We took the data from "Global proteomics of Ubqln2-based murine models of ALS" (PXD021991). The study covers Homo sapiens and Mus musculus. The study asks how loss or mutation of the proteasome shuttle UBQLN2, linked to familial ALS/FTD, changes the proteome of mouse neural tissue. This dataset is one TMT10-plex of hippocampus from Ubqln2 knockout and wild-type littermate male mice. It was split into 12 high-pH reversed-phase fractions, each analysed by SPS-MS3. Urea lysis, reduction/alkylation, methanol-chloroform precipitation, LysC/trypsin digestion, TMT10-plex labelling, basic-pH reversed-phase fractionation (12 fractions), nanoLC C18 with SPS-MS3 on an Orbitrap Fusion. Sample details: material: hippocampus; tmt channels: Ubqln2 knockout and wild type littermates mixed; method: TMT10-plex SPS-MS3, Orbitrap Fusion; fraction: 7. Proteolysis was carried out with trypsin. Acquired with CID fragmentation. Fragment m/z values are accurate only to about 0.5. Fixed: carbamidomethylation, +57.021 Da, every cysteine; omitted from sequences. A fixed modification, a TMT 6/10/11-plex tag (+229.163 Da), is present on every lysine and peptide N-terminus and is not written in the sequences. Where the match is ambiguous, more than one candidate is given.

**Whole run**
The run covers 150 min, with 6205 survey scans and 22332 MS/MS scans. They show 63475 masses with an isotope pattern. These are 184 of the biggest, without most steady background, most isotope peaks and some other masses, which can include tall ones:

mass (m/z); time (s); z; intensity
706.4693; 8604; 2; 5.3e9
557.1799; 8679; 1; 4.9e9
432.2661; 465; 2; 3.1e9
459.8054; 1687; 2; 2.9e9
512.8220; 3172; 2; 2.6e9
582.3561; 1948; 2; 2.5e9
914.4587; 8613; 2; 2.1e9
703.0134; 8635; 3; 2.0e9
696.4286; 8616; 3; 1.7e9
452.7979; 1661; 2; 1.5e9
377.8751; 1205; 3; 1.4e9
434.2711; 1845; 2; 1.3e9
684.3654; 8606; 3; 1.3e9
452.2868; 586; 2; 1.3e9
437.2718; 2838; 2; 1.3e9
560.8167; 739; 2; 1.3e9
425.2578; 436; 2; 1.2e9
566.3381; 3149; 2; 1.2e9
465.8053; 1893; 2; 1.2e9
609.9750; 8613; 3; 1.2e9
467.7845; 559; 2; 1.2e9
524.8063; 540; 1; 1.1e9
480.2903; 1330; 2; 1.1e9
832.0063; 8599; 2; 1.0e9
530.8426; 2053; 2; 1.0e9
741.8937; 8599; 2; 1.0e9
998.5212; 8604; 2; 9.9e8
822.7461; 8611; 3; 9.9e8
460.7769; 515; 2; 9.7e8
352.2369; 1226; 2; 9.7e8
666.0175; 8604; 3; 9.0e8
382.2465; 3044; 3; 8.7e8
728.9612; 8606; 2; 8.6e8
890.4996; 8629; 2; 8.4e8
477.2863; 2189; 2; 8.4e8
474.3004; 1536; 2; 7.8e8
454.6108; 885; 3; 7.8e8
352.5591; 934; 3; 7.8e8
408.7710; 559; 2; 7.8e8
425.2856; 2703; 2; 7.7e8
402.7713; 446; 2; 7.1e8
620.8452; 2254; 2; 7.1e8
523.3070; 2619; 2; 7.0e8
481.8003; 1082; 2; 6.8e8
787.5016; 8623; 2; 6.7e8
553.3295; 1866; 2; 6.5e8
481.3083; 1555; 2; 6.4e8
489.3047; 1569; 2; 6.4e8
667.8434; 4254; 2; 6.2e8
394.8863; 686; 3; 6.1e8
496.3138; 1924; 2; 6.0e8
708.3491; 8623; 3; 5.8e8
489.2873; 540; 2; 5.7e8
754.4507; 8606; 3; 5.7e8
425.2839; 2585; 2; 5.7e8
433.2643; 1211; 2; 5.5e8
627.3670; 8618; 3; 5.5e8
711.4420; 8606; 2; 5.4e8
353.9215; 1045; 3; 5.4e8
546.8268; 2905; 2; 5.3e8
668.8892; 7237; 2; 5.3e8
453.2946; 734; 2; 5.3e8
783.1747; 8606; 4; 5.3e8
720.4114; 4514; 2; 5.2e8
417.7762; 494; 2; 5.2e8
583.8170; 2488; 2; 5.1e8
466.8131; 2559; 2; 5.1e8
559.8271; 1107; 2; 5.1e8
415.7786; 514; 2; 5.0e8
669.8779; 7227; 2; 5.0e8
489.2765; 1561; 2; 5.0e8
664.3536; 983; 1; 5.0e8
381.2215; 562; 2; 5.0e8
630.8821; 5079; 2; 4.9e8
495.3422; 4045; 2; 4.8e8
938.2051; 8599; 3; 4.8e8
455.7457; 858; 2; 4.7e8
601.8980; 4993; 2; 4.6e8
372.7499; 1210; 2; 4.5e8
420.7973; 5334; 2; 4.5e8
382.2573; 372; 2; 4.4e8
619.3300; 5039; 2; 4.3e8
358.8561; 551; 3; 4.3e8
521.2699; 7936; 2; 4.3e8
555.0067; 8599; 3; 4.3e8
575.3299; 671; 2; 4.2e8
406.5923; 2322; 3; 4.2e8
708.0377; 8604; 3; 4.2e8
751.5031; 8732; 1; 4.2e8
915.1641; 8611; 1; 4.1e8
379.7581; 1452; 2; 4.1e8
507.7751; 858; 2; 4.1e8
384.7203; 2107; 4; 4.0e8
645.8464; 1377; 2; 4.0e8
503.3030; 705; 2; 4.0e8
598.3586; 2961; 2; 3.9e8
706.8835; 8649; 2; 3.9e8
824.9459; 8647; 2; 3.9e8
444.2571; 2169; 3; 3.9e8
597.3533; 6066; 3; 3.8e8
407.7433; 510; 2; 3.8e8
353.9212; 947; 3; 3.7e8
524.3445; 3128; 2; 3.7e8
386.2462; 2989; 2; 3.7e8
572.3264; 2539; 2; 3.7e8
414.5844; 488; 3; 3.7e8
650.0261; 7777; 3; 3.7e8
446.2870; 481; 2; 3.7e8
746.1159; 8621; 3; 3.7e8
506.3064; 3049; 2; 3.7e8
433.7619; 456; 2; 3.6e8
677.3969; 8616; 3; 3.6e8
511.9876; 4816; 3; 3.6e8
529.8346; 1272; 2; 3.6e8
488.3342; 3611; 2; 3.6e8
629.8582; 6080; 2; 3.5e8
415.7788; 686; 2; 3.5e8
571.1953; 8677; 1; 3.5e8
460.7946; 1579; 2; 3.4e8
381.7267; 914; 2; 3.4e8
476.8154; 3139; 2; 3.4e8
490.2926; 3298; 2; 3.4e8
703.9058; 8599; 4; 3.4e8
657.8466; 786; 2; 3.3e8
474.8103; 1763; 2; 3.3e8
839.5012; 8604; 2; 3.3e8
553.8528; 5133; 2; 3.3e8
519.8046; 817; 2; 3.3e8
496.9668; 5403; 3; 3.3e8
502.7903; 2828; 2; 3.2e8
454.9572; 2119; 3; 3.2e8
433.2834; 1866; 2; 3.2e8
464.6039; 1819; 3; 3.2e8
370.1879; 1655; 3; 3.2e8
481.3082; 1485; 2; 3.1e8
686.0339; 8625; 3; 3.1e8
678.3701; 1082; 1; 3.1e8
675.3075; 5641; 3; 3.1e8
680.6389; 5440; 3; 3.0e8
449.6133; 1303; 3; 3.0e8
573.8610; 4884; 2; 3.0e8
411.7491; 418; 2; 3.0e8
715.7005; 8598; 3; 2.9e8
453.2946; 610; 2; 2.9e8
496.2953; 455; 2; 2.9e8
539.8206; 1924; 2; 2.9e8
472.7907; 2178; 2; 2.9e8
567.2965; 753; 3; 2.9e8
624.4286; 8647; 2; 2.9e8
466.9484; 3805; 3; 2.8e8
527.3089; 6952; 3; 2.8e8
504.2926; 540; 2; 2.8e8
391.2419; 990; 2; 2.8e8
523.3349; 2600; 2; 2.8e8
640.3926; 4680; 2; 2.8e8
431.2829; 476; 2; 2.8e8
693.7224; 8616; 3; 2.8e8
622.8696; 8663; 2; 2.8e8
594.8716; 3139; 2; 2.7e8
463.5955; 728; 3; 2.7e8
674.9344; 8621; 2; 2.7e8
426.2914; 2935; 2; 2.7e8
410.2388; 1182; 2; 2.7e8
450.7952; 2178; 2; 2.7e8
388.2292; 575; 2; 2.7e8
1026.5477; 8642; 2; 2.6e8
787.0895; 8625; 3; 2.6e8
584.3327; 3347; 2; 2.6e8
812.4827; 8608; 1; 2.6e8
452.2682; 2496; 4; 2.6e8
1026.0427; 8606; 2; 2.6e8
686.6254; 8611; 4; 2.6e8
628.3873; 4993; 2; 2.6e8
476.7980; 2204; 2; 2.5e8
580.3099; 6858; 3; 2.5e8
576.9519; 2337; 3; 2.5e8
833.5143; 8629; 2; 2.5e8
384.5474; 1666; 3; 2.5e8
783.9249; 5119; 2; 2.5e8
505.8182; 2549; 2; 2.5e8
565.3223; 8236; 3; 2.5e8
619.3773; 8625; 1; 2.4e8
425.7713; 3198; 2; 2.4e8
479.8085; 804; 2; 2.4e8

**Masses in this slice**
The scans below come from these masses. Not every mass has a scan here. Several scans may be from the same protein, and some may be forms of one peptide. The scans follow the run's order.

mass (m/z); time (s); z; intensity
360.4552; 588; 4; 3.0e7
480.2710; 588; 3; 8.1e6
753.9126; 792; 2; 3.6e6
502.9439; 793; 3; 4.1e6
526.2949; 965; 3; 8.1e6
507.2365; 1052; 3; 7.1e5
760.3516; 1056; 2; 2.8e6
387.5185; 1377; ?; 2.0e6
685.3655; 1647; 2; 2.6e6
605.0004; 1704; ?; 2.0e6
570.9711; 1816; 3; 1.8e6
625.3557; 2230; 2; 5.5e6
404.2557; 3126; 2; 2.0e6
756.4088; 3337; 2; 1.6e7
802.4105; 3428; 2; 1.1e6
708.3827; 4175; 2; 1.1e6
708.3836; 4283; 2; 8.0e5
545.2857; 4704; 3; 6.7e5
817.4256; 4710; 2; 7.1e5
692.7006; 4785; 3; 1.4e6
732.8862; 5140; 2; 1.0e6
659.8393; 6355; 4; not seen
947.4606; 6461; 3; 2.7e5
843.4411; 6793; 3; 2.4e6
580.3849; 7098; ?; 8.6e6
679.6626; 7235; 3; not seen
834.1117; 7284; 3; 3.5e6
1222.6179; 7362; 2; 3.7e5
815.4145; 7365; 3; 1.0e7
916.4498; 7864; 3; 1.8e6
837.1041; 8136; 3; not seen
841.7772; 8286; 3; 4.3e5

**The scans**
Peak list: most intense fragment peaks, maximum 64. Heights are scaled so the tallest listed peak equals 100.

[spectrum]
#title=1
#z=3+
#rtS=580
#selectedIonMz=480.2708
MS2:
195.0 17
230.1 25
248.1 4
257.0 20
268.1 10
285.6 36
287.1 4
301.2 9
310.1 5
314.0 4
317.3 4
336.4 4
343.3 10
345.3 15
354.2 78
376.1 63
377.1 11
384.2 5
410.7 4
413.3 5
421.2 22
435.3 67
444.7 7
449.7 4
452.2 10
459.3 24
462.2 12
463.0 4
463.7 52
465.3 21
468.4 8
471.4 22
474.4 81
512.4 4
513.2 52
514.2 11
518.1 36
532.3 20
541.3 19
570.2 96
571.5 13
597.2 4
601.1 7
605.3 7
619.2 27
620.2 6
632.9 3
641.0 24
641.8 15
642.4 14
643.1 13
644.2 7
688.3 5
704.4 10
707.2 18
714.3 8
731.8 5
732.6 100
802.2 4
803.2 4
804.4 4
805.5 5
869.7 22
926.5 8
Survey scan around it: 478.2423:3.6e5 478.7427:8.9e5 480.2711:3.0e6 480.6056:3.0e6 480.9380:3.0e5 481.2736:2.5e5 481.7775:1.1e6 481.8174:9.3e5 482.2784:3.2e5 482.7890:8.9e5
Proposed sequence: CQTIHGHK
Match confidence: secure, 99%
Competing matches: nothing close
From: WD repeat-containing protein 7 (Wdr7, Q920I9)
Marked peaks: 376.1 y1, 513.2 y2, 257.0 y2(2+), 570.2 y3, 285.6 y3(2+), 707.2 y4, 354.2 y4(2+), 410.7 y5(2+), 518.1 b2, 619.2 b3, 435.3 b5(2+), 926.5 b6, 463.7 b6(2+), 532.3 b7(2+), 452.2 y6-H2O(2+), 601.1 b3-H2O, 714.3 b4-H2O, 474.4 precursor-H2O(3+), 377.1 y1 isotope, 514.2 y2 isotope, 620.2 b3 isotope

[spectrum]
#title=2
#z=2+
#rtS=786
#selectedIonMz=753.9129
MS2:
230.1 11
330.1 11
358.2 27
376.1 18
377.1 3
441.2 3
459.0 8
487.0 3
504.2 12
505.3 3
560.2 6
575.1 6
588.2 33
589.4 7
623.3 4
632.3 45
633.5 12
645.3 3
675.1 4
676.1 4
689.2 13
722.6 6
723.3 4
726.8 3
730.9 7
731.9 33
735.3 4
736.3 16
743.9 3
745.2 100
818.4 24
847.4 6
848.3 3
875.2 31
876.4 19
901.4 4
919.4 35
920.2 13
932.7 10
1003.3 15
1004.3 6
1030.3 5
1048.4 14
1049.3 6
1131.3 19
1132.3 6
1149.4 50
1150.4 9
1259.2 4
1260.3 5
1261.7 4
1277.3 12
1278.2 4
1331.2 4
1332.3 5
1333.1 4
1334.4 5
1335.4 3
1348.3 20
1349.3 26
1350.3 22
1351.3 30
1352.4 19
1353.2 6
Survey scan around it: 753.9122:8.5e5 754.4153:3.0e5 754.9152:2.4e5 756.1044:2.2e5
Proposed sequence: QTETGEGAQK
Match confidence: secure, 99%
Competing matches: nothing close
From: a variant or close relative of MAP kinase-activating death domain protein (Madd, Q80U28)
Marked peaks: 376.1 y1, 504.2 y2, 632.3 y4, 818.4 y6, 919.4 y7, 1048.4 y8, 1149.4 y9, 459.0 b2, 588.2 b3, 689.2 b4, 875.2 b6, 1003.3 b8, 1131.3 b9, 901.4 y7-H2O, 1030.3 y8-H2O, 441.2 b2-H2O, 330.1 a1, 560.2 a3, 847.4 a6, 358.2 b1 or y1-H2O, 377.1 y1 isotope, 505.3 y2 isotope, 920.2 y7 isotope, 1004.3 b8 isotope, 1049.3 y8 isotope, 1132.3 b9 isotope, 1150.4 y9 isotope

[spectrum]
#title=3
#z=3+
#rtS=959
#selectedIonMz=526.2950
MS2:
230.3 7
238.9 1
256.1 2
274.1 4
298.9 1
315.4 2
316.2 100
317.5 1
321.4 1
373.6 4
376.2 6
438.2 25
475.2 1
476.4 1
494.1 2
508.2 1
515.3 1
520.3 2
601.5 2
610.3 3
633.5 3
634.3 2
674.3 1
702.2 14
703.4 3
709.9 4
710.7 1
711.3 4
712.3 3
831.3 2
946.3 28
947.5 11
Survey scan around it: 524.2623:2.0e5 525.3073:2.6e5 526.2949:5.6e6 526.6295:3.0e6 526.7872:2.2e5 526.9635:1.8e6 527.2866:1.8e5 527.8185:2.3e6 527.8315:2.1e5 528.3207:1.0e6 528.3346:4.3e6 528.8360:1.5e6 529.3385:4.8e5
Proposed sequence: QQTDEDVRK
Match confidence: secure, 98%
Competing matches: nothing close
From: CUGBP Elav-like family member 3 (Celf3, Q8CIN6)
Marked peaks: 376.2 y1, 316.2 y3(2+), 373.6 y4(2+), 438.2 y5(2+), 610.3 y8(2+), 702.2 b4, 831.3 b5, 946.3 b6, 520.3 precursor-H2O(3+), 703.4 b4 isotope, 947.5 b6 isotope

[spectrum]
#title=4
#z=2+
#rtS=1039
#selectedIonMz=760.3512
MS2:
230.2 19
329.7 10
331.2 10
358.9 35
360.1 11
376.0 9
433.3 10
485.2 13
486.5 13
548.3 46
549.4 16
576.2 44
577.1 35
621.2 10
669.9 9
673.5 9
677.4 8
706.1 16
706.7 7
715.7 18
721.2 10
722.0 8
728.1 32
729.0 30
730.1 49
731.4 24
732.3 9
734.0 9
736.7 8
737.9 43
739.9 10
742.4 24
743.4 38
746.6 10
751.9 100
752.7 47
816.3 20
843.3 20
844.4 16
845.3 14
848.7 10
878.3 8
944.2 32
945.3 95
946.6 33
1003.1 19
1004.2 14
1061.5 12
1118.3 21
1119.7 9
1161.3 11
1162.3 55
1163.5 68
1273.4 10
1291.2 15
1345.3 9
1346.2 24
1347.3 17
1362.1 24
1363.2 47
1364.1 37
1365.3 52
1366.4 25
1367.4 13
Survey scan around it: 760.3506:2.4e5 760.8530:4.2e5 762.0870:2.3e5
Proposed sequence: EGCPGLCNGNGR
Match confidence: secure, 99%
Competing matches: nothing close
From: Teneurin-4 (Tenm4, Q3UHK6)
Marked peaks: 677.4 y6, 944.2 y9, 1161.3 y11, 358.9 b1, 576.2 b3, 730.1 b5, 843.3 b6, 1003.1 b7, 1345.3 b11, 331.2 a1, 548.3 a3, 1004.2 b7 isotope

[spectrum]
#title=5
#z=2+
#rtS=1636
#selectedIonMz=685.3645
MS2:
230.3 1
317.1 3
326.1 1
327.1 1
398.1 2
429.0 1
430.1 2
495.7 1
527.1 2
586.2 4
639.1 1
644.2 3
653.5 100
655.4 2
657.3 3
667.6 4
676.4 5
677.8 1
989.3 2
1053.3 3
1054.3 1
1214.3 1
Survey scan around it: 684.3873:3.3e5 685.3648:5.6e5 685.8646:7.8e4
Proposed sequence: SPGGSTM(ox)MK
Match confidence: outside chance, 30%
Competing matches: SPGGSTMM(ox)K, outside chance, 25%; something else, uncertain, 45%
From: Paralemmin-1 (Palm, Q9Z0P4), if the peptide is right
Marked peaks (best match): 1053.3 y8, 317.1 b1, 676.4 precursor-H2O(2+), 1054.3 y8 isotope

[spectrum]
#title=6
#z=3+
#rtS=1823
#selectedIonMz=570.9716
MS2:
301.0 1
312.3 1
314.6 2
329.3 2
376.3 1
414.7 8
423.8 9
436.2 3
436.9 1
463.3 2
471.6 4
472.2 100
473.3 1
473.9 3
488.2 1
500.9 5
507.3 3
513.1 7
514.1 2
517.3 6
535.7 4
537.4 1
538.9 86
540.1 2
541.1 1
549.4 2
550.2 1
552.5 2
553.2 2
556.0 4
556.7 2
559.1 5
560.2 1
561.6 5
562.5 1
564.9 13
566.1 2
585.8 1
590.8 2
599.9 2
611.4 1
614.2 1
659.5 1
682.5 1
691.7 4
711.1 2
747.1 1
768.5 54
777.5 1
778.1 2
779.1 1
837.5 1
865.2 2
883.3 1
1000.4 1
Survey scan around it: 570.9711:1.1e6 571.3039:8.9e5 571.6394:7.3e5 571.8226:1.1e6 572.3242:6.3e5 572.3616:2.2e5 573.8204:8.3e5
Proposed sequence: RLEAEN(deam)GPTPSPGR
Match confidence: secure, 99%
Competing matches: nothing close
From: 3',5'-cyclic-AMP phosphodiesterase 4A (Pde4a, O89084)
Marked peaks: 513.1 y5, 711.1 y7, 414.7 b5(2+), 472.2 b6(2+), 500.9 b7(2+), 549.4 b8(2+), 599.9 b9(2+), 691.7 b11(2+), 768.5 y8 or b13(2+), 564.9 precursor-H2O(3+), 514.1 y5 isotope

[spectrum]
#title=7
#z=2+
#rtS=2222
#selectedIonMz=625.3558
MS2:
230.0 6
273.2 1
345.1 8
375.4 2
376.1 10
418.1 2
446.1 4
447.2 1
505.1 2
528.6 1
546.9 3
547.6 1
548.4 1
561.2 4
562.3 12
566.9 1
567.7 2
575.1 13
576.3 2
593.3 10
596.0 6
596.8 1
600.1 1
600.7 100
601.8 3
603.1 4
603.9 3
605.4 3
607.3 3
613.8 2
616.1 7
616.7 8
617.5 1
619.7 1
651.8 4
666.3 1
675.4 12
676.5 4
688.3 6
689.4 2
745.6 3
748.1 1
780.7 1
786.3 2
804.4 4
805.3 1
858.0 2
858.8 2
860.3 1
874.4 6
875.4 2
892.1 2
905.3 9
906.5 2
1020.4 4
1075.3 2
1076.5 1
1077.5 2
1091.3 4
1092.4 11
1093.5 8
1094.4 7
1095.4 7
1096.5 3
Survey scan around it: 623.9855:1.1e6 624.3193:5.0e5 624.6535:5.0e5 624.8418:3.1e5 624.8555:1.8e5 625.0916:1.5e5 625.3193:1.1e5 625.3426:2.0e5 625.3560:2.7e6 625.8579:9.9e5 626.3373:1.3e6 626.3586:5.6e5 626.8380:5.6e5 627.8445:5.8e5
Proposed sequence: DTELGEK
Match confidence: probable, 85%
Competing matches: something else, outside chance, 15%
Marked peaks: 376.1 y1, 562.3 y3, 675.4 y4, 804.4 y5, 905.3 y6, 345.1 b1, 446.1 b2, 575.1 b3, 688.3 b4, 874.4 b6, 447.2 b2 isotope, 676.5 y4 isotope, 689.4 b4 isotope, 805.3 y5 isotope, 875.4 b6 isotope, 906.5 y6 isotope

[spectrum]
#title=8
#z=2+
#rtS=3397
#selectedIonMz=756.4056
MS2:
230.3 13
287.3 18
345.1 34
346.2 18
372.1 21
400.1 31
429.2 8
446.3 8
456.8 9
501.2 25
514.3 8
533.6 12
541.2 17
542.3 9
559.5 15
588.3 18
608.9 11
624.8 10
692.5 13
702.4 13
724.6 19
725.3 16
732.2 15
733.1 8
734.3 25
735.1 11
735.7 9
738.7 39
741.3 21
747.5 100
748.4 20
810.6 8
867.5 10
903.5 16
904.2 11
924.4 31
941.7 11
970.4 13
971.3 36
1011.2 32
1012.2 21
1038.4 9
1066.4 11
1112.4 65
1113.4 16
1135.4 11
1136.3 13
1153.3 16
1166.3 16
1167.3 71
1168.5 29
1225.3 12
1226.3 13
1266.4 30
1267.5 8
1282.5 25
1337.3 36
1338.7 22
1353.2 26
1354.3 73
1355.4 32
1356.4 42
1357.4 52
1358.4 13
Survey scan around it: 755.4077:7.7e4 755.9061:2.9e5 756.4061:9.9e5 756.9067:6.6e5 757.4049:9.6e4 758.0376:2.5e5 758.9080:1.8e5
Proposed sequence: GLTSGGSNYSLAR
Match confidence: secure, 99%
Competing matches: nothing close
From: WD repeat-containing protein 7 (Wdr7, Q920I9)
Marked peaks: 446.3 y4, 867.5 y8, 924.4 y9, 1011.2 y10, 1112.4 y11, 1225.3 y12, 400.1 b2, 501.2 b3, 588.3 b4, 702.4 b6, 903.5 b8, 1066.4 b9, 1153.3 b10, 1266.4 b11, 1135.4 b10-H2O, 1136.3 b10-NH3, 372.1 a2, 747.5 precursor-H2O(2+), 1012.2 y10 isotope, 1113.4 y11 isotope, 1267.5 b11 isotope

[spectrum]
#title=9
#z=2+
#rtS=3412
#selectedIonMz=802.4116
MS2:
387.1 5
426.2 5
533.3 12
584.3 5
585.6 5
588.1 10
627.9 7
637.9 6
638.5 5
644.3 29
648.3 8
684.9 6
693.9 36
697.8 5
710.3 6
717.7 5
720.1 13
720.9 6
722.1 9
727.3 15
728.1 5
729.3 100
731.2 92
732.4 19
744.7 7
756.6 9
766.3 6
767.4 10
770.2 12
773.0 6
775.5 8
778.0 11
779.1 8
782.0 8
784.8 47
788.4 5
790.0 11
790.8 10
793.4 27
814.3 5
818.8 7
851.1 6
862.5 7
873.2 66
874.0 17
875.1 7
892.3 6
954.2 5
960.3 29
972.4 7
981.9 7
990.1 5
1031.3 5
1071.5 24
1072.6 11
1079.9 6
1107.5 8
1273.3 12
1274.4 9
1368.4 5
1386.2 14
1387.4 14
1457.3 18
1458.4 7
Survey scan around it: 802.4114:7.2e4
Proposed sequence: GQGTASPGSVSDLAQ
Match confidence: secure, 99%
Competing matches: nothing close
From: Adenylate cyclase type 9 (Adcy9, P51830)
Marked peaks: 533.3 y5, 873.2 y9, 960.3 y10, 1031.3 y11, 644.3 b5, 731.2 b6, 972.4 b9, 1071.5 b10, 1273.3 b12, 954.2 b9-H2O, 387.1 a2, 793.4 precursor-H2O(2+), 732.4 b6 isotope, 874.0 y9 isotope, 1072.6 b10 isotope, 1274.4 b12 isotope

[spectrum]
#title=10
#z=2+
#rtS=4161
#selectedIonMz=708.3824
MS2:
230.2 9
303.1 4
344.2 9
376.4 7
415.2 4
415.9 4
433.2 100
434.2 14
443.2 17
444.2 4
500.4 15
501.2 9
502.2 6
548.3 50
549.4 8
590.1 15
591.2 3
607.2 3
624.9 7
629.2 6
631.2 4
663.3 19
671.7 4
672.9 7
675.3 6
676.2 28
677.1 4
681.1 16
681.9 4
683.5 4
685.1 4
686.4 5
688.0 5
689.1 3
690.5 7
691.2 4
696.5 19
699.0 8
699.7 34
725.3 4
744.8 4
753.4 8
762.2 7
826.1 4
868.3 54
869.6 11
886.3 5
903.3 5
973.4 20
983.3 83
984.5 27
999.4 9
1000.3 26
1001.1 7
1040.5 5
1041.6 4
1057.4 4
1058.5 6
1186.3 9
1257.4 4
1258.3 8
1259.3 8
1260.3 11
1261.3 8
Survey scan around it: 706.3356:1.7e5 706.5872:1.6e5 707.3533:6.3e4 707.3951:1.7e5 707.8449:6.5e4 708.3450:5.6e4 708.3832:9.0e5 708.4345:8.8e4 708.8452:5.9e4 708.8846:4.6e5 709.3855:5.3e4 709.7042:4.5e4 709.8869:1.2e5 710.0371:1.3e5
Proposed sequence: NVFYDN(deam)GK
Match confidence: secure, 99%
Competing matches: nothing close
From: Kinase suppressor of Ras 1 (Ksr1, Q61097) (or a close relative)
Marked peaks: 433.2 y2, 548.3 y3, 663.3 y4, 973.4 y6, 344.2 b1, 443.2 b2, 590.1 b3, 753.4 b4, 868.3 b5, 983.3 b6, 1040.5 b7, 699.7 precursor-H2O(2+), 434.2 y2 isotope, 444.2 b2 isotope, 549.4 y3 isotope, 591.2 b3 isotope, 984.5 b6 isotope

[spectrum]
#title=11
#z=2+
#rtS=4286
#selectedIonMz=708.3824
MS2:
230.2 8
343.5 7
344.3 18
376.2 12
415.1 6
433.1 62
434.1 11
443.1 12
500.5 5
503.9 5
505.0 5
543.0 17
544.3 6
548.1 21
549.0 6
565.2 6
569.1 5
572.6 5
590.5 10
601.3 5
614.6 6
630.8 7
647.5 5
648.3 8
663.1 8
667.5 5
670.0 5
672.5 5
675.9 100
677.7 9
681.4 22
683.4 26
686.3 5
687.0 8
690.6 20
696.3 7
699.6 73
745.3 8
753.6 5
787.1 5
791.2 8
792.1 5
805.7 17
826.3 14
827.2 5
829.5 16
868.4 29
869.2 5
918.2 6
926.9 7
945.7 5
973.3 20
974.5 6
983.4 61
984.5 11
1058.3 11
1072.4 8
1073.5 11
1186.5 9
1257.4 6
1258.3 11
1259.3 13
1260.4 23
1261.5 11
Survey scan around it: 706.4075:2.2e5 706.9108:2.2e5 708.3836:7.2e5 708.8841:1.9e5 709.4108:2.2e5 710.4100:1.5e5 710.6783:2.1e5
The same precursor as scan 10, but 2 min later. Recurring here: that scan's b1, b2, b5, b6, y2, y3, y4 and y6.
Proposed sequence: NVFYDN(deam)GK
Match confidence: secure, 99%
Competing matches: nothing close
From: Kinase suppressor of Ras 1 (Ksr1, Q61097) (or a close relative)
Marked peaks: 376.2 y1, 433.1 y2, 548.1 y3, 663.1 y4, 826.3 y5, 973.3 y6, 1072.4 y7, 344.3 b1, 443.1 b2, 868.4 b5, 983.4 b6, 699.6 precursor-H2O(2+), 434.1 y2 isotope, 549.0 y3 isotope, 827.2 y5 isotope, 869.2 b5 isotope, 974.5 y6 isotope, 984.5 b6 isotope

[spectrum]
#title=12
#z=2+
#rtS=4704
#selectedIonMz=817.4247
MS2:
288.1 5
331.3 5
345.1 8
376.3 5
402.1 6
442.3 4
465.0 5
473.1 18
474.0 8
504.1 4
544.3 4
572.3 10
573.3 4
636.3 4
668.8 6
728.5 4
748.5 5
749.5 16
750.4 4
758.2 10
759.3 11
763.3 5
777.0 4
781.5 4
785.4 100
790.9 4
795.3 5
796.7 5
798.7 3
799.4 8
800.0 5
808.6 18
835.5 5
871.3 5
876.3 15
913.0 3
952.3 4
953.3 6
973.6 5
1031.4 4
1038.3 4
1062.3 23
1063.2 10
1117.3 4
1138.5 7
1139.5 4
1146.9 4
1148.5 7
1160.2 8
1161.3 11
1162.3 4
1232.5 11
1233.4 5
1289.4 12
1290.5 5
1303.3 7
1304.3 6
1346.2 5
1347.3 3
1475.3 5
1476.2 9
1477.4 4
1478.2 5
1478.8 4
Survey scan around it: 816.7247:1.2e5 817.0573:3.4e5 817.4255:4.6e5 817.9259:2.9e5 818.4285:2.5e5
Proposed sequence: TAAVGEICEEGLR
Match confidence: secure, 99%
Competing matches: nothing close
From: tRNA (guanine(26)-N(2))-dimethyltransferase (Trmt1, Q3TX08)
Marked peaks: 288.1 y2, 345.1 y3, 763.3 y6, 876.3 y7, 1062.3 y9, 1161.3 y10, 1232.5 y11, 402.1 b2, 473.1 b3, 572.3 b4, 758.2 b6, 871.3 b7, 1031.4 b8, 1160.2 b9, 1289.4 b10, 544.3 a4, 808.6 precursor-H2O(2+), 573.3 b4 isotope, 1063.2 y9 isotope, 1162.3 y10 isotope, 1233.4 y11 isotope, 1290.5 b10 isotope

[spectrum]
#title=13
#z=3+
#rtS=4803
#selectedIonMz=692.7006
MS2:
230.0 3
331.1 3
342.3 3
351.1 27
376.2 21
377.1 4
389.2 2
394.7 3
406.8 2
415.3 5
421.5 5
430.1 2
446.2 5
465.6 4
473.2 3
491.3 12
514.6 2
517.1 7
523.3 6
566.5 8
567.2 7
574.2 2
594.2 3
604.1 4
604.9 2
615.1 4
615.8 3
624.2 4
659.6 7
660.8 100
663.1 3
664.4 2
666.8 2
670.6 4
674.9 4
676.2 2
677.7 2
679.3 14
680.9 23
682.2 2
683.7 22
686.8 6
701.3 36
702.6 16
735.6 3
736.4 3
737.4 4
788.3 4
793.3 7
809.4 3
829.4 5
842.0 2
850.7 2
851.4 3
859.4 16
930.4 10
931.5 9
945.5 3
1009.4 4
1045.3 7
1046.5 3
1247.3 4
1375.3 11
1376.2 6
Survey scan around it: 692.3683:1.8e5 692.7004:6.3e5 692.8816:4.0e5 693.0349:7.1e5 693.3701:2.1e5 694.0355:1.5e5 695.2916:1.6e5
Proposed sequence: TELNTAADSDQPLDK
Match confidence: secure, 99%
Competing matches: nothing close
From: PAX3- and PAX7-binding protein 1 (Paxbp1, P58501)
Marked peaks: 376.2 y1, 491.3 y2, 604.1 y3, 701.3 y4, 351.1 y4(2+), 829.4 y5, 331.1 b1, 788.3 b5, 859.4 b6, 930.4 b7, 1045.3 b8, 523.3 b8(2+), 566.5 b9(2+), 624.2 b10(2+), 793.3 b13(2+), 679.3 b11-H2O(2+), 377.1 y1 isotope, 1046.5 b8 isotope

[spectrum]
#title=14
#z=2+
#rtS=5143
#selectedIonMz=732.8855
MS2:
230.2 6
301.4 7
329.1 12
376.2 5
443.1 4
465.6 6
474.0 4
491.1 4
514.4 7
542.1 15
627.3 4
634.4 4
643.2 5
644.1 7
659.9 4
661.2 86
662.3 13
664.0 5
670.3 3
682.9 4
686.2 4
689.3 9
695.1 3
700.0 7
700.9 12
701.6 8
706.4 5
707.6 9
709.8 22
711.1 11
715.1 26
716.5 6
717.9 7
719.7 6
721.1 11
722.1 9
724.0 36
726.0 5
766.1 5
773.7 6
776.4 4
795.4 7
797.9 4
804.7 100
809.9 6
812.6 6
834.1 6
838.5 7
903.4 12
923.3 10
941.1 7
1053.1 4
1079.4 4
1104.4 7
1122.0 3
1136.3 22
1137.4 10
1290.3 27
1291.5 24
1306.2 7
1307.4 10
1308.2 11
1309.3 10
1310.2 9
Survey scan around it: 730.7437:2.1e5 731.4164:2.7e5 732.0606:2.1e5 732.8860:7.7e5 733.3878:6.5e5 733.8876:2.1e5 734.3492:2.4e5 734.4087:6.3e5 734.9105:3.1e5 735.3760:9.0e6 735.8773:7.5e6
Proposed sequence: VGGVFDVSNADR
Match confidence: secure, 99%
Competing matches: nothing close
From: Creatine kinase B-type (Ckb, Q04447)
Marked peaks: 661.2 y6, 923.3 y8, 1079.4 y10, 1136.3 y11, 329.1 b1, 443.1 b3, 542.1 b4, 689.3 b5, 903.4 b7, 1104.4 b9, 643.2 y6-H2O, 644.1 y6-NH3, 514.4 a4, 724.0 precursor-H2O(2+), 662.3 y6 isotope, 1137.4 y11 isotope

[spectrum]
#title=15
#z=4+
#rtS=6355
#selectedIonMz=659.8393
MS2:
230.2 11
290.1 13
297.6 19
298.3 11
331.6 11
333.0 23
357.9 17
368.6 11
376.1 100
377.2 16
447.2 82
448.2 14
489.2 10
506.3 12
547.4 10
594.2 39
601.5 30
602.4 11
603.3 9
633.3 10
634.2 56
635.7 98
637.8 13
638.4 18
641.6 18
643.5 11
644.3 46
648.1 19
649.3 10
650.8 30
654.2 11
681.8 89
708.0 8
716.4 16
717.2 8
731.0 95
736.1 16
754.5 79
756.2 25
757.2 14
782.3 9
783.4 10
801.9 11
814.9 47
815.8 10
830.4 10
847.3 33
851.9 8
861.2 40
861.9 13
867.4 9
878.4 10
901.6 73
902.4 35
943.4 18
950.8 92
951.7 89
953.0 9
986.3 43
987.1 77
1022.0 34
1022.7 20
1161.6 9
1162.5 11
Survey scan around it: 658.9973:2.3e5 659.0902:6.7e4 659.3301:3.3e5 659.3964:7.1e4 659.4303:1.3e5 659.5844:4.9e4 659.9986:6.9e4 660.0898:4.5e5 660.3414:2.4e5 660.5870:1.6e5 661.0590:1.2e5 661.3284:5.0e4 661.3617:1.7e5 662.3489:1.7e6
Proposed sequence: none found

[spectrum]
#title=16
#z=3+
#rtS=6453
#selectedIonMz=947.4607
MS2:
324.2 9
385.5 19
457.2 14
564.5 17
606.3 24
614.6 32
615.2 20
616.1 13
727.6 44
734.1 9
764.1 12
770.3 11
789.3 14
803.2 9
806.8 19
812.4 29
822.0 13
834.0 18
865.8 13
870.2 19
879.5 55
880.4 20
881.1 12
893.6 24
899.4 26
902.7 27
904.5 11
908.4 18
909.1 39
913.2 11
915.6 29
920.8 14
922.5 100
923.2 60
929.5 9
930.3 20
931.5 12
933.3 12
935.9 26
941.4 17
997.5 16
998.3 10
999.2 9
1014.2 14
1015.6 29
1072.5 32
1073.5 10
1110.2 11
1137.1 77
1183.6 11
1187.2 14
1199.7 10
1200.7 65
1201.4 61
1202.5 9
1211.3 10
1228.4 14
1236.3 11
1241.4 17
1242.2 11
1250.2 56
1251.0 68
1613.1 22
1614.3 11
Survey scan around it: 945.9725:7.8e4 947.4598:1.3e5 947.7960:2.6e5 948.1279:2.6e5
Proposed sequence: GDRPDAASQTPQTSSDWLEQVHSV
Match confidence: secure, 99%
Competing matches: nothing close
From: Ankyrin repeat and IBR domain-containing protein 1 (Ankib1, Q6ZPS6)
Marked peaks: 997.5 y8, 1199.7 y10, 806.8 y14(2+), 770.3 b5, 564.5 b9(2+), 614.6 b10(2+), 727.6 b12(2+), 922.5 b16(2+), 1015.6 b17(2+), 1072.5 b18(2+), 1200.7 b20(2+), 1250.2 b21(2+), 879.5 b22(3+), 324.2 y3-H2O, 812.4 b14-H2O(2+)

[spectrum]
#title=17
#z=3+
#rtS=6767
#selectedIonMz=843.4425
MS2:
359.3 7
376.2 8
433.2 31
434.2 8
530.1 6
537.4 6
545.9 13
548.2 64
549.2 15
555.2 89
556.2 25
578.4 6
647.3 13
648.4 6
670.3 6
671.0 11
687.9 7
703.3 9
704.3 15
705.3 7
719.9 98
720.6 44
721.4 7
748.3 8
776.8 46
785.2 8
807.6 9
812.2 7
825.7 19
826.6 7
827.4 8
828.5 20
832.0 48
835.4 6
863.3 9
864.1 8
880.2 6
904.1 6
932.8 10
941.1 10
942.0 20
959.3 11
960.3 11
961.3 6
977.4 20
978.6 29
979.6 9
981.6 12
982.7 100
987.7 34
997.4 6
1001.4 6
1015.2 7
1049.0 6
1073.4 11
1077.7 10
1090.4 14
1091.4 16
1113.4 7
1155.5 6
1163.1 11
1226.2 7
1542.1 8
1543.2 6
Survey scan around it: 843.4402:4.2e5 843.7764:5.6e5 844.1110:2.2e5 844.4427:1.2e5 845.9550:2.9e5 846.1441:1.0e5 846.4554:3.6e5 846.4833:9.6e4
Proposed sequence: EPVPMQDQGQVLNDTVDGK
Match confidence: secure, 99%
Competing matches: nothing close
From: Ras GTPase-activating protein 1 (Rasa1, E9PYG6)
Marked peaks: 376.2 y1, 433.2 y2, 548.2 y3, 647.3 y4, 748.3 y5, 863.3 y6, 977.4 y7, 1090.4 y8, 545.9 y8(2+), 687.9 y11(2+), 987.7 y16(2+), 555.2 b3, 670.3 b10(2+), 719.9 b11(2+), 776.8 b12(2+), 959.3 y7-H2O, 1073.4 y8-NH3, 978.6 y16-H2O(2+), 932.8 b15-H2O(2+) or b15-NH3(2+), 434.2 y2 isotope, 549.2 y3 isotope, 556.2 b3 isotope, 648.4 y4 isotope

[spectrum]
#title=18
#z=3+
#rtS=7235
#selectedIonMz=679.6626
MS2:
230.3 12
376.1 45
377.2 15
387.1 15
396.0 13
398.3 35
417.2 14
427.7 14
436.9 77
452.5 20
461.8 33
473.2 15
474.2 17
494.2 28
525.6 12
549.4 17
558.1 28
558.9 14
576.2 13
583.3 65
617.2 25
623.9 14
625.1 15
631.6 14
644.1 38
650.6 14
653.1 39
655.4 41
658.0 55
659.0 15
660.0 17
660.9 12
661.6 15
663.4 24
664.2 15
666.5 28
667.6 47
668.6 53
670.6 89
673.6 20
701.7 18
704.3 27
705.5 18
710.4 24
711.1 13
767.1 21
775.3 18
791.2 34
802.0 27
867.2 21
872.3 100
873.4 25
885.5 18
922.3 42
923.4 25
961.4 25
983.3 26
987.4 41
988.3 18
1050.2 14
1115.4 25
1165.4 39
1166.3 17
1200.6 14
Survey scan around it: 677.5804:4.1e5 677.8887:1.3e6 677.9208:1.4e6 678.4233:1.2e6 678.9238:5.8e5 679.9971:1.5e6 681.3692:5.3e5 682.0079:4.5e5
Proposed sequence: WCQSMQDPSASLLER
Match confidence: secure, 99%
Competing matches: nothing close
From: Peroxisomal carnitine O-octanoyltransferase (Crot, Q9DC50)
Marked peaks: 417.2 y3, 617.2 y5, 775.3 y7, 872.3 y8, 436.9 y8(2+), 987.4 y9, 494.2 y9(2+), 1115.4 y10, 623.9 y11(2+), 667.6 y12(2+), 576.2 b2, 704.3 b3, 791.2 b4, 922.3 b5, 461.8 b5(2+), 1165.4 b7, 583.3 b7(2+), 631.6 b8(2+), 867.2 b13(2+), 427.7 y8-H2O(2+), 549.4 y10-H2O(2+), 701.7 b10-H2O(2+), 558.1 y10(2+) or b2-H2O, 673.6 precursor-H2O(3+), 873.4 y8 isotope, 923.4 b5 isotope, 988.3 y9 isotope, 1166.3 b7 isotope

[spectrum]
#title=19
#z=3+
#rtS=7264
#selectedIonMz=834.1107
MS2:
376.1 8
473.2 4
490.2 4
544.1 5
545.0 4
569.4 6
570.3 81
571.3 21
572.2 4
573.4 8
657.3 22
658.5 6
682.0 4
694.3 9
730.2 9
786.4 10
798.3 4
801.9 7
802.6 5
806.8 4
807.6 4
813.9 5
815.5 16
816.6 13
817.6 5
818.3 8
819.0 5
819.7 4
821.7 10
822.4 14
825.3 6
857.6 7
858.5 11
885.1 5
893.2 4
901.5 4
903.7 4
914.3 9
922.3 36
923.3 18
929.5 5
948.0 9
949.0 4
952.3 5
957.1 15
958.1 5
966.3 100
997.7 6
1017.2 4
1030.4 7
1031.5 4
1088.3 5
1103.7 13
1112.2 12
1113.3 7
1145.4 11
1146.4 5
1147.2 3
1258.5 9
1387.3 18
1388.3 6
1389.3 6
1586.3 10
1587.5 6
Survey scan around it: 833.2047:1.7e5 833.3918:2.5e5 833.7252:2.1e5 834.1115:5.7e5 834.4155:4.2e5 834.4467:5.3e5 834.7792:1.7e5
Proposed sequence: LNETELTDLEAQQESPPK
Match confidence: secure, 99%
Competing matches: nothing close
From: Zinc transporter ZIP10 (Slc39a10, Q6P5F6)
Marked peaks: 376.1 y1, 473.2 y2, 570.3 y3, 657.3 y4, 914.3 y6, 929.5 b6, 1030.4 b7, 1145.4 b8, 1258.5 b9, 1387.3 b10, 694.3 b10(2+), 730.2 b11(2+), 922.3 b14(2+), 966.3 b15(2+), 798.3 b5-H2O, 957.1 b15-H2O(2+), 786.4 y5 or y12(2+), 571.3 y3 isotope, 658.5 y4 isotope, 1031.5 b7 isotope, 1146.4 b8 isotope, 1388.3 b10 isotope

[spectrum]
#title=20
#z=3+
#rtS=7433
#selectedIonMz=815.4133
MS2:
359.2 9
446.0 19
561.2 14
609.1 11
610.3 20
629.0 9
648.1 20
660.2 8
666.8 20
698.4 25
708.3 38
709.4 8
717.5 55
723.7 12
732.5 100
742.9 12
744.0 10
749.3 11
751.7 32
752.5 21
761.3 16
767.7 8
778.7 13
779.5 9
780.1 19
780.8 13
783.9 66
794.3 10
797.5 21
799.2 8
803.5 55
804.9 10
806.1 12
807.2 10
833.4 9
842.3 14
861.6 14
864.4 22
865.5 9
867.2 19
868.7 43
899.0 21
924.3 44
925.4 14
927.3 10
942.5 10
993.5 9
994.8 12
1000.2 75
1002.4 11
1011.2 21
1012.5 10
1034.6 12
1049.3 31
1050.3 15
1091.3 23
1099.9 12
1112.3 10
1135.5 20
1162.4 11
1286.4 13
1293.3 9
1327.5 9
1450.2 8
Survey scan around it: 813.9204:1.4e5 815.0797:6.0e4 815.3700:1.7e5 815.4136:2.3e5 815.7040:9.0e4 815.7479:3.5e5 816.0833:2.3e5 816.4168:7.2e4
Against scan 8, the neutral mass is about 932.42 Da heavier. Shared peaks include that scan's y4, y8, y9, y10 and y11.
Proposed sequence: SSSQIPEGFGLTSGGSNYSLAR
Match confidence: secure, 99%
Competing matches: nothing close
From: WD repeat-containing protein 7 (Wdr7, Q920I9)
Marked peaks: 359.2 y3, 446.0 y4, 609.1 y5, 867.2 y8, 924.3 y9, 1011.2 y10, 1112.3 y11, 732.5 b5, 1162.4 b9, 666.8 b11(2+), 717.5 b12(2+), 861.6 b16(2+), 1000.2 b18(2+), 1099.9 b20(2+), 1135.5 b21(2+), 708.3 b12-H2O(2+), 751.7 b13-H2O(2+), 1034.6 b19-H2O(2+), 925.4 y9 isotope

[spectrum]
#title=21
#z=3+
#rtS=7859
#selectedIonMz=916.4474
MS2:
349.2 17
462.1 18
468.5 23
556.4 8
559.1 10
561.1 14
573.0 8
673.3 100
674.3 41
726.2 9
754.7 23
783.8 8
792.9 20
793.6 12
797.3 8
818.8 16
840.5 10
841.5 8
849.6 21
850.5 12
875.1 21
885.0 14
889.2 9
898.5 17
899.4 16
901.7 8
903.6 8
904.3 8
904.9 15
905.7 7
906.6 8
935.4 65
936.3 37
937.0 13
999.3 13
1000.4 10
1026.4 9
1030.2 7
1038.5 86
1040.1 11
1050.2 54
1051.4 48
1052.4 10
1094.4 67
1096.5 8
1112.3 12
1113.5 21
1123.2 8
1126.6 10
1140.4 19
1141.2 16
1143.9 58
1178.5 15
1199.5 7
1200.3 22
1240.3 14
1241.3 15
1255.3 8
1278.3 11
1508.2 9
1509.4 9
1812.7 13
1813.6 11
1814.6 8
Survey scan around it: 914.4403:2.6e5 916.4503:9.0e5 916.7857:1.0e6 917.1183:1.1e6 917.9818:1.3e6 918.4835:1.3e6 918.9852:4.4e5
Proposed sequence: TDLNPDNLQGGDDLDPNYVLSSR
Match confidence: secure, 99%
Competing matches: nothing close
From: Creatine kinase B-type (Ckb, Q04447)
Marked peaks: 349.2 y3, 462.1 y4, 561.1 y5, 935.4 y8, 1050.2 y9, 754.7 y14(2+), 818.8 y15(2+), 875.1 y16(2+), 1038.5 y19(2+), 559.1 b3, 673.3 b4, 999.3 b7, 1112.3 b8, 1240.3 b9, 792.9 b13(2+), 849.6 b14(2+), 1812.7 b15, 1143.9 b19(2+), 783.8 b13-H2O(2+), 840.5 b14-H2O(2+), 726.2 y13(2+) or b12-H2O(2+), 1094.4 b18(2+) or b8-H2O, 1278.3 y11 or b22-H2O(2+), 674.3 b4 isotope, 936.3 y8 isotope, 1000.4 b7 isotope, 1813.6 b15 isotope

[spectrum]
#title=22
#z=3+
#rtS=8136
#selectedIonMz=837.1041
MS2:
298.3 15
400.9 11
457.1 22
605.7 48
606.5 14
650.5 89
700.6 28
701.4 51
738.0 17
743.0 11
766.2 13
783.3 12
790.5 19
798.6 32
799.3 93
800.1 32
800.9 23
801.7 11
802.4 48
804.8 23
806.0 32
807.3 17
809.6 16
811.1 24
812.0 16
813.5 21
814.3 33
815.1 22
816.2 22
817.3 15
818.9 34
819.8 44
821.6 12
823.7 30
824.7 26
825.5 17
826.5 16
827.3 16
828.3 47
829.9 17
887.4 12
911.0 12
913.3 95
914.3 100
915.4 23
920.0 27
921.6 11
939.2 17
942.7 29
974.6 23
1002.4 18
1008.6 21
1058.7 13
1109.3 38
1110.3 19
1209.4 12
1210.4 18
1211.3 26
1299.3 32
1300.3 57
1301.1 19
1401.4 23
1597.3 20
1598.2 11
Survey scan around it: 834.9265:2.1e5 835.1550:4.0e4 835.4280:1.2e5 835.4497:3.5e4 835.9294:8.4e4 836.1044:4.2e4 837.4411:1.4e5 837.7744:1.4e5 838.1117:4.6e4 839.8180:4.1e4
Proposed sequence: NAAGEAGLPVTPGSGPWGSAASLGR
Match confidence: probable, 90%
Competing matches: nothing close
From: Proline-rich transmembrane protein 3 (Prrt3, Q6PE13)
Marked peaks: 1299.3 y14, 650.5 y14(2+), 700.6 y15(2+), 799.3 y17(2+), 743.0 b6, 913.3 b8, 1109.3 b10, 1210.4 b11, 605.7 b11(2+), 1110.3 b10 isotope

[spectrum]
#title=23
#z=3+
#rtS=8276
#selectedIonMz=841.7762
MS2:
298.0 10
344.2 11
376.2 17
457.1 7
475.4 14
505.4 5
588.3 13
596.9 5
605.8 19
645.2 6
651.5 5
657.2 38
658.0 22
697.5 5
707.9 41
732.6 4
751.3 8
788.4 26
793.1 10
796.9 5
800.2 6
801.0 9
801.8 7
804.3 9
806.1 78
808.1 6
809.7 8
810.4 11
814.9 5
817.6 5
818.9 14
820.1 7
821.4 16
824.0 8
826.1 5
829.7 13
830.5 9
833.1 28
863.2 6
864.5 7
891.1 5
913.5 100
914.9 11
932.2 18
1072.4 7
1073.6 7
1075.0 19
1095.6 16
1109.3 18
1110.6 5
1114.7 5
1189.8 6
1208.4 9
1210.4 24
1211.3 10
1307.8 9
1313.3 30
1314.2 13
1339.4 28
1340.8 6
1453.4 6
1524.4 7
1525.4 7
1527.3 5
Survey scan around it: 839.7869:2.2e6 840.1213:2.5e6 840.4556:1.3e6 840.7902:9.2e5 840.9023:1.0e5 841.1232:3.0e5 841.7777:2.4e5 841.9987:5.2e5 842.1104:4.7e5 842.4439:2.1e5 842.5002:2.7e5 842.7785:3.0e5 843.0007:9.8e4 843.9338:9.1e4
Proposed sequence: NAAGEAGLPVTPGSGPWGSAASLGR(me)
Match confidence: outside chance, 35%
Competing matches: something else, favoured, 65%
From: Proline-rich transmembrane protein 3 (Prrt3, Q6PE13), if the peptide is right
Marked peaks: 588.3 y6, 1072.4 y11, 1313.3 y14, 657.2 y14(2+), 707.9 y15(2+), 806.1 y17(2+), 891.1 y19(2+), 344.2 b1, 800.2 b7, 913.5 b8, 1109.3 b10, 1210.4 b11, 605.8 b11(2+), 1307.8 b12, 796.9 y17-H2O(2+), 645.2 b12-H2O(2+), 1211.3 b11 isotope, 1314.2 y14 isotope

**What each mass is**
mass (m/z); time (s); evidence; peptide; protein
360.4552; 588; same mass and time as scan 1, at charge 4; CQTIHGHK; Wdr7
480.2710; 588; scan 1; CQTIHGHK; Wdr7
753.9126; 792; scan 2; QTETGEGAQK; a variant or close relative of Madd
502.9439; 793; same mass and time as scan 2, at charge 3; QTETGEGAQK; a variant or close relative of Madd
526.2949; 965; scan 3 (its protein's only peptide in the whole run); QQTDEDVRK; Celf3 (rests on one peptide)
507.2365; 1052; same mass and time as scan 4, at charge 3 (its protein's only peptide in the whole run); EGCPGLCNGNGR; Tenm4 (rests on one peptide)
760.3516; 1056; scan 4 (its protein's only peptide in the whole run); EGCPGLCNGNGR; Tenm4 (rests on one peptide)
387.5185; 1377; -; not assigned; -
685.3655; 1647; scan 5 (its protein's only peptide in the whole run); SPGGSTM(ox)MK (only a guess); Palm, if the peptide is right (rests on one peptide)
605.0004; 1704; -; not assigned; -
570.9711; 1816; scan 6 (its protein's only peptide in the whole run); RLEAEN(deam)GPTPSPGR; Pde4a (rests on one peptide)
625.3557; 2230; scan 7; DTELGEK; -
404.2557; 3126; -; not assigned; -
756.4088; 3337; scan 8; GLTSGGSNYSLAR; Wdr7
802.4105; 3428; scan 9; GQGTASPGSVSDLAQ; Adcy9
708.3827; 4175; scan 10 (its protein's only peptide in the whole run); NVFYDN(deam)GK; Ksr1 (or a close relative) (rests on one peptide)
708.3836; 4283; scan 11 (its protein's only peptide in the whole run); NVFYDN(deam)GK; Ksr1 (or a close relative) (rests on one peptide)
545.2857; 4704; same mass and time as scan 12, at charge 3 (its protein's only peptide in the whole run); TAAVGEICEEGLR; Trmt1 (rests on one peptide)
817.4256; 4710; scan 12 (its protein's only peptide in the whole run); TAAVGEICEEGLR; Trmt1 (rests on one peptide)
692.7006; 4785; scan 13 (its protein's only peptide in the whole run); TELNTAADSDQPLDK; Paxbp1 (rests on one peptide)
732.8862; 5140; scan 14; VGGVFDVSNADR; Ckb
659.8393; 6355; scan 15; not assigned; -
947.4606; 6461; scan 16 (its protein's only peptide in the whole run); GDRPDAASQTPQTSSDWLEQVHSV; Ankib1 (rests on one peptide)
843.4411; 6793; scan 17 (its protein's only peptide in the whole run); EPVPMQDQGQVLNDTVDGK; Rasa1 (rests on one peptide)
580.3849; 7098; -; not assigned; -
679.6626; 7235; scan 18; WCQSMQDPSASLLER; Crot
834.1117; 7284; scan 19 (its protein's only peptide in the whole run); LNETELTDLEAQQESPPK; Slc39a10 (rests on one peptide)
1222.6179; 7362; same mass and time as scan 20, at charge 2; SSSQIPEGFGLTSGGSNYSLAR; Wdr7
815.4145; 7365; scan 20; SSSQIPEGFGLTSGGSNYSLAR; Wdr7
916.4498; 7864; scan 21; TDLNPDNLQGGDDLDPNYVLSSR; Ckb
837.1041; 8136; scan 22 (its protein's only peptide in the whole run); NAAGEAGLPVTPGSGPWGSAASLGR; Prrt3 (rests on one peptide)
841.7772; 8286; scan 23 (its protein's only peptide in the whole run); NAAGEAGLPVTPGSGPWGSAASLGR(me) (only a guess); Prrt3, if the peptide is right (rests on one peptide)

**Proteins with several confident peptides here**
- Scans 1, 8 and 20: 3 peptides of WD repeat-containing protein 7 (Wdr7, Q920I9). These scans cover residues 1151-1172 and 1386-1393 of its 1489 residues.
- Scans 14 and 21: 2 peptides of Creatine kinase B-type (Ckb, Q04447). These scans cover residues 108-130 and 330-341 of its 381 residues.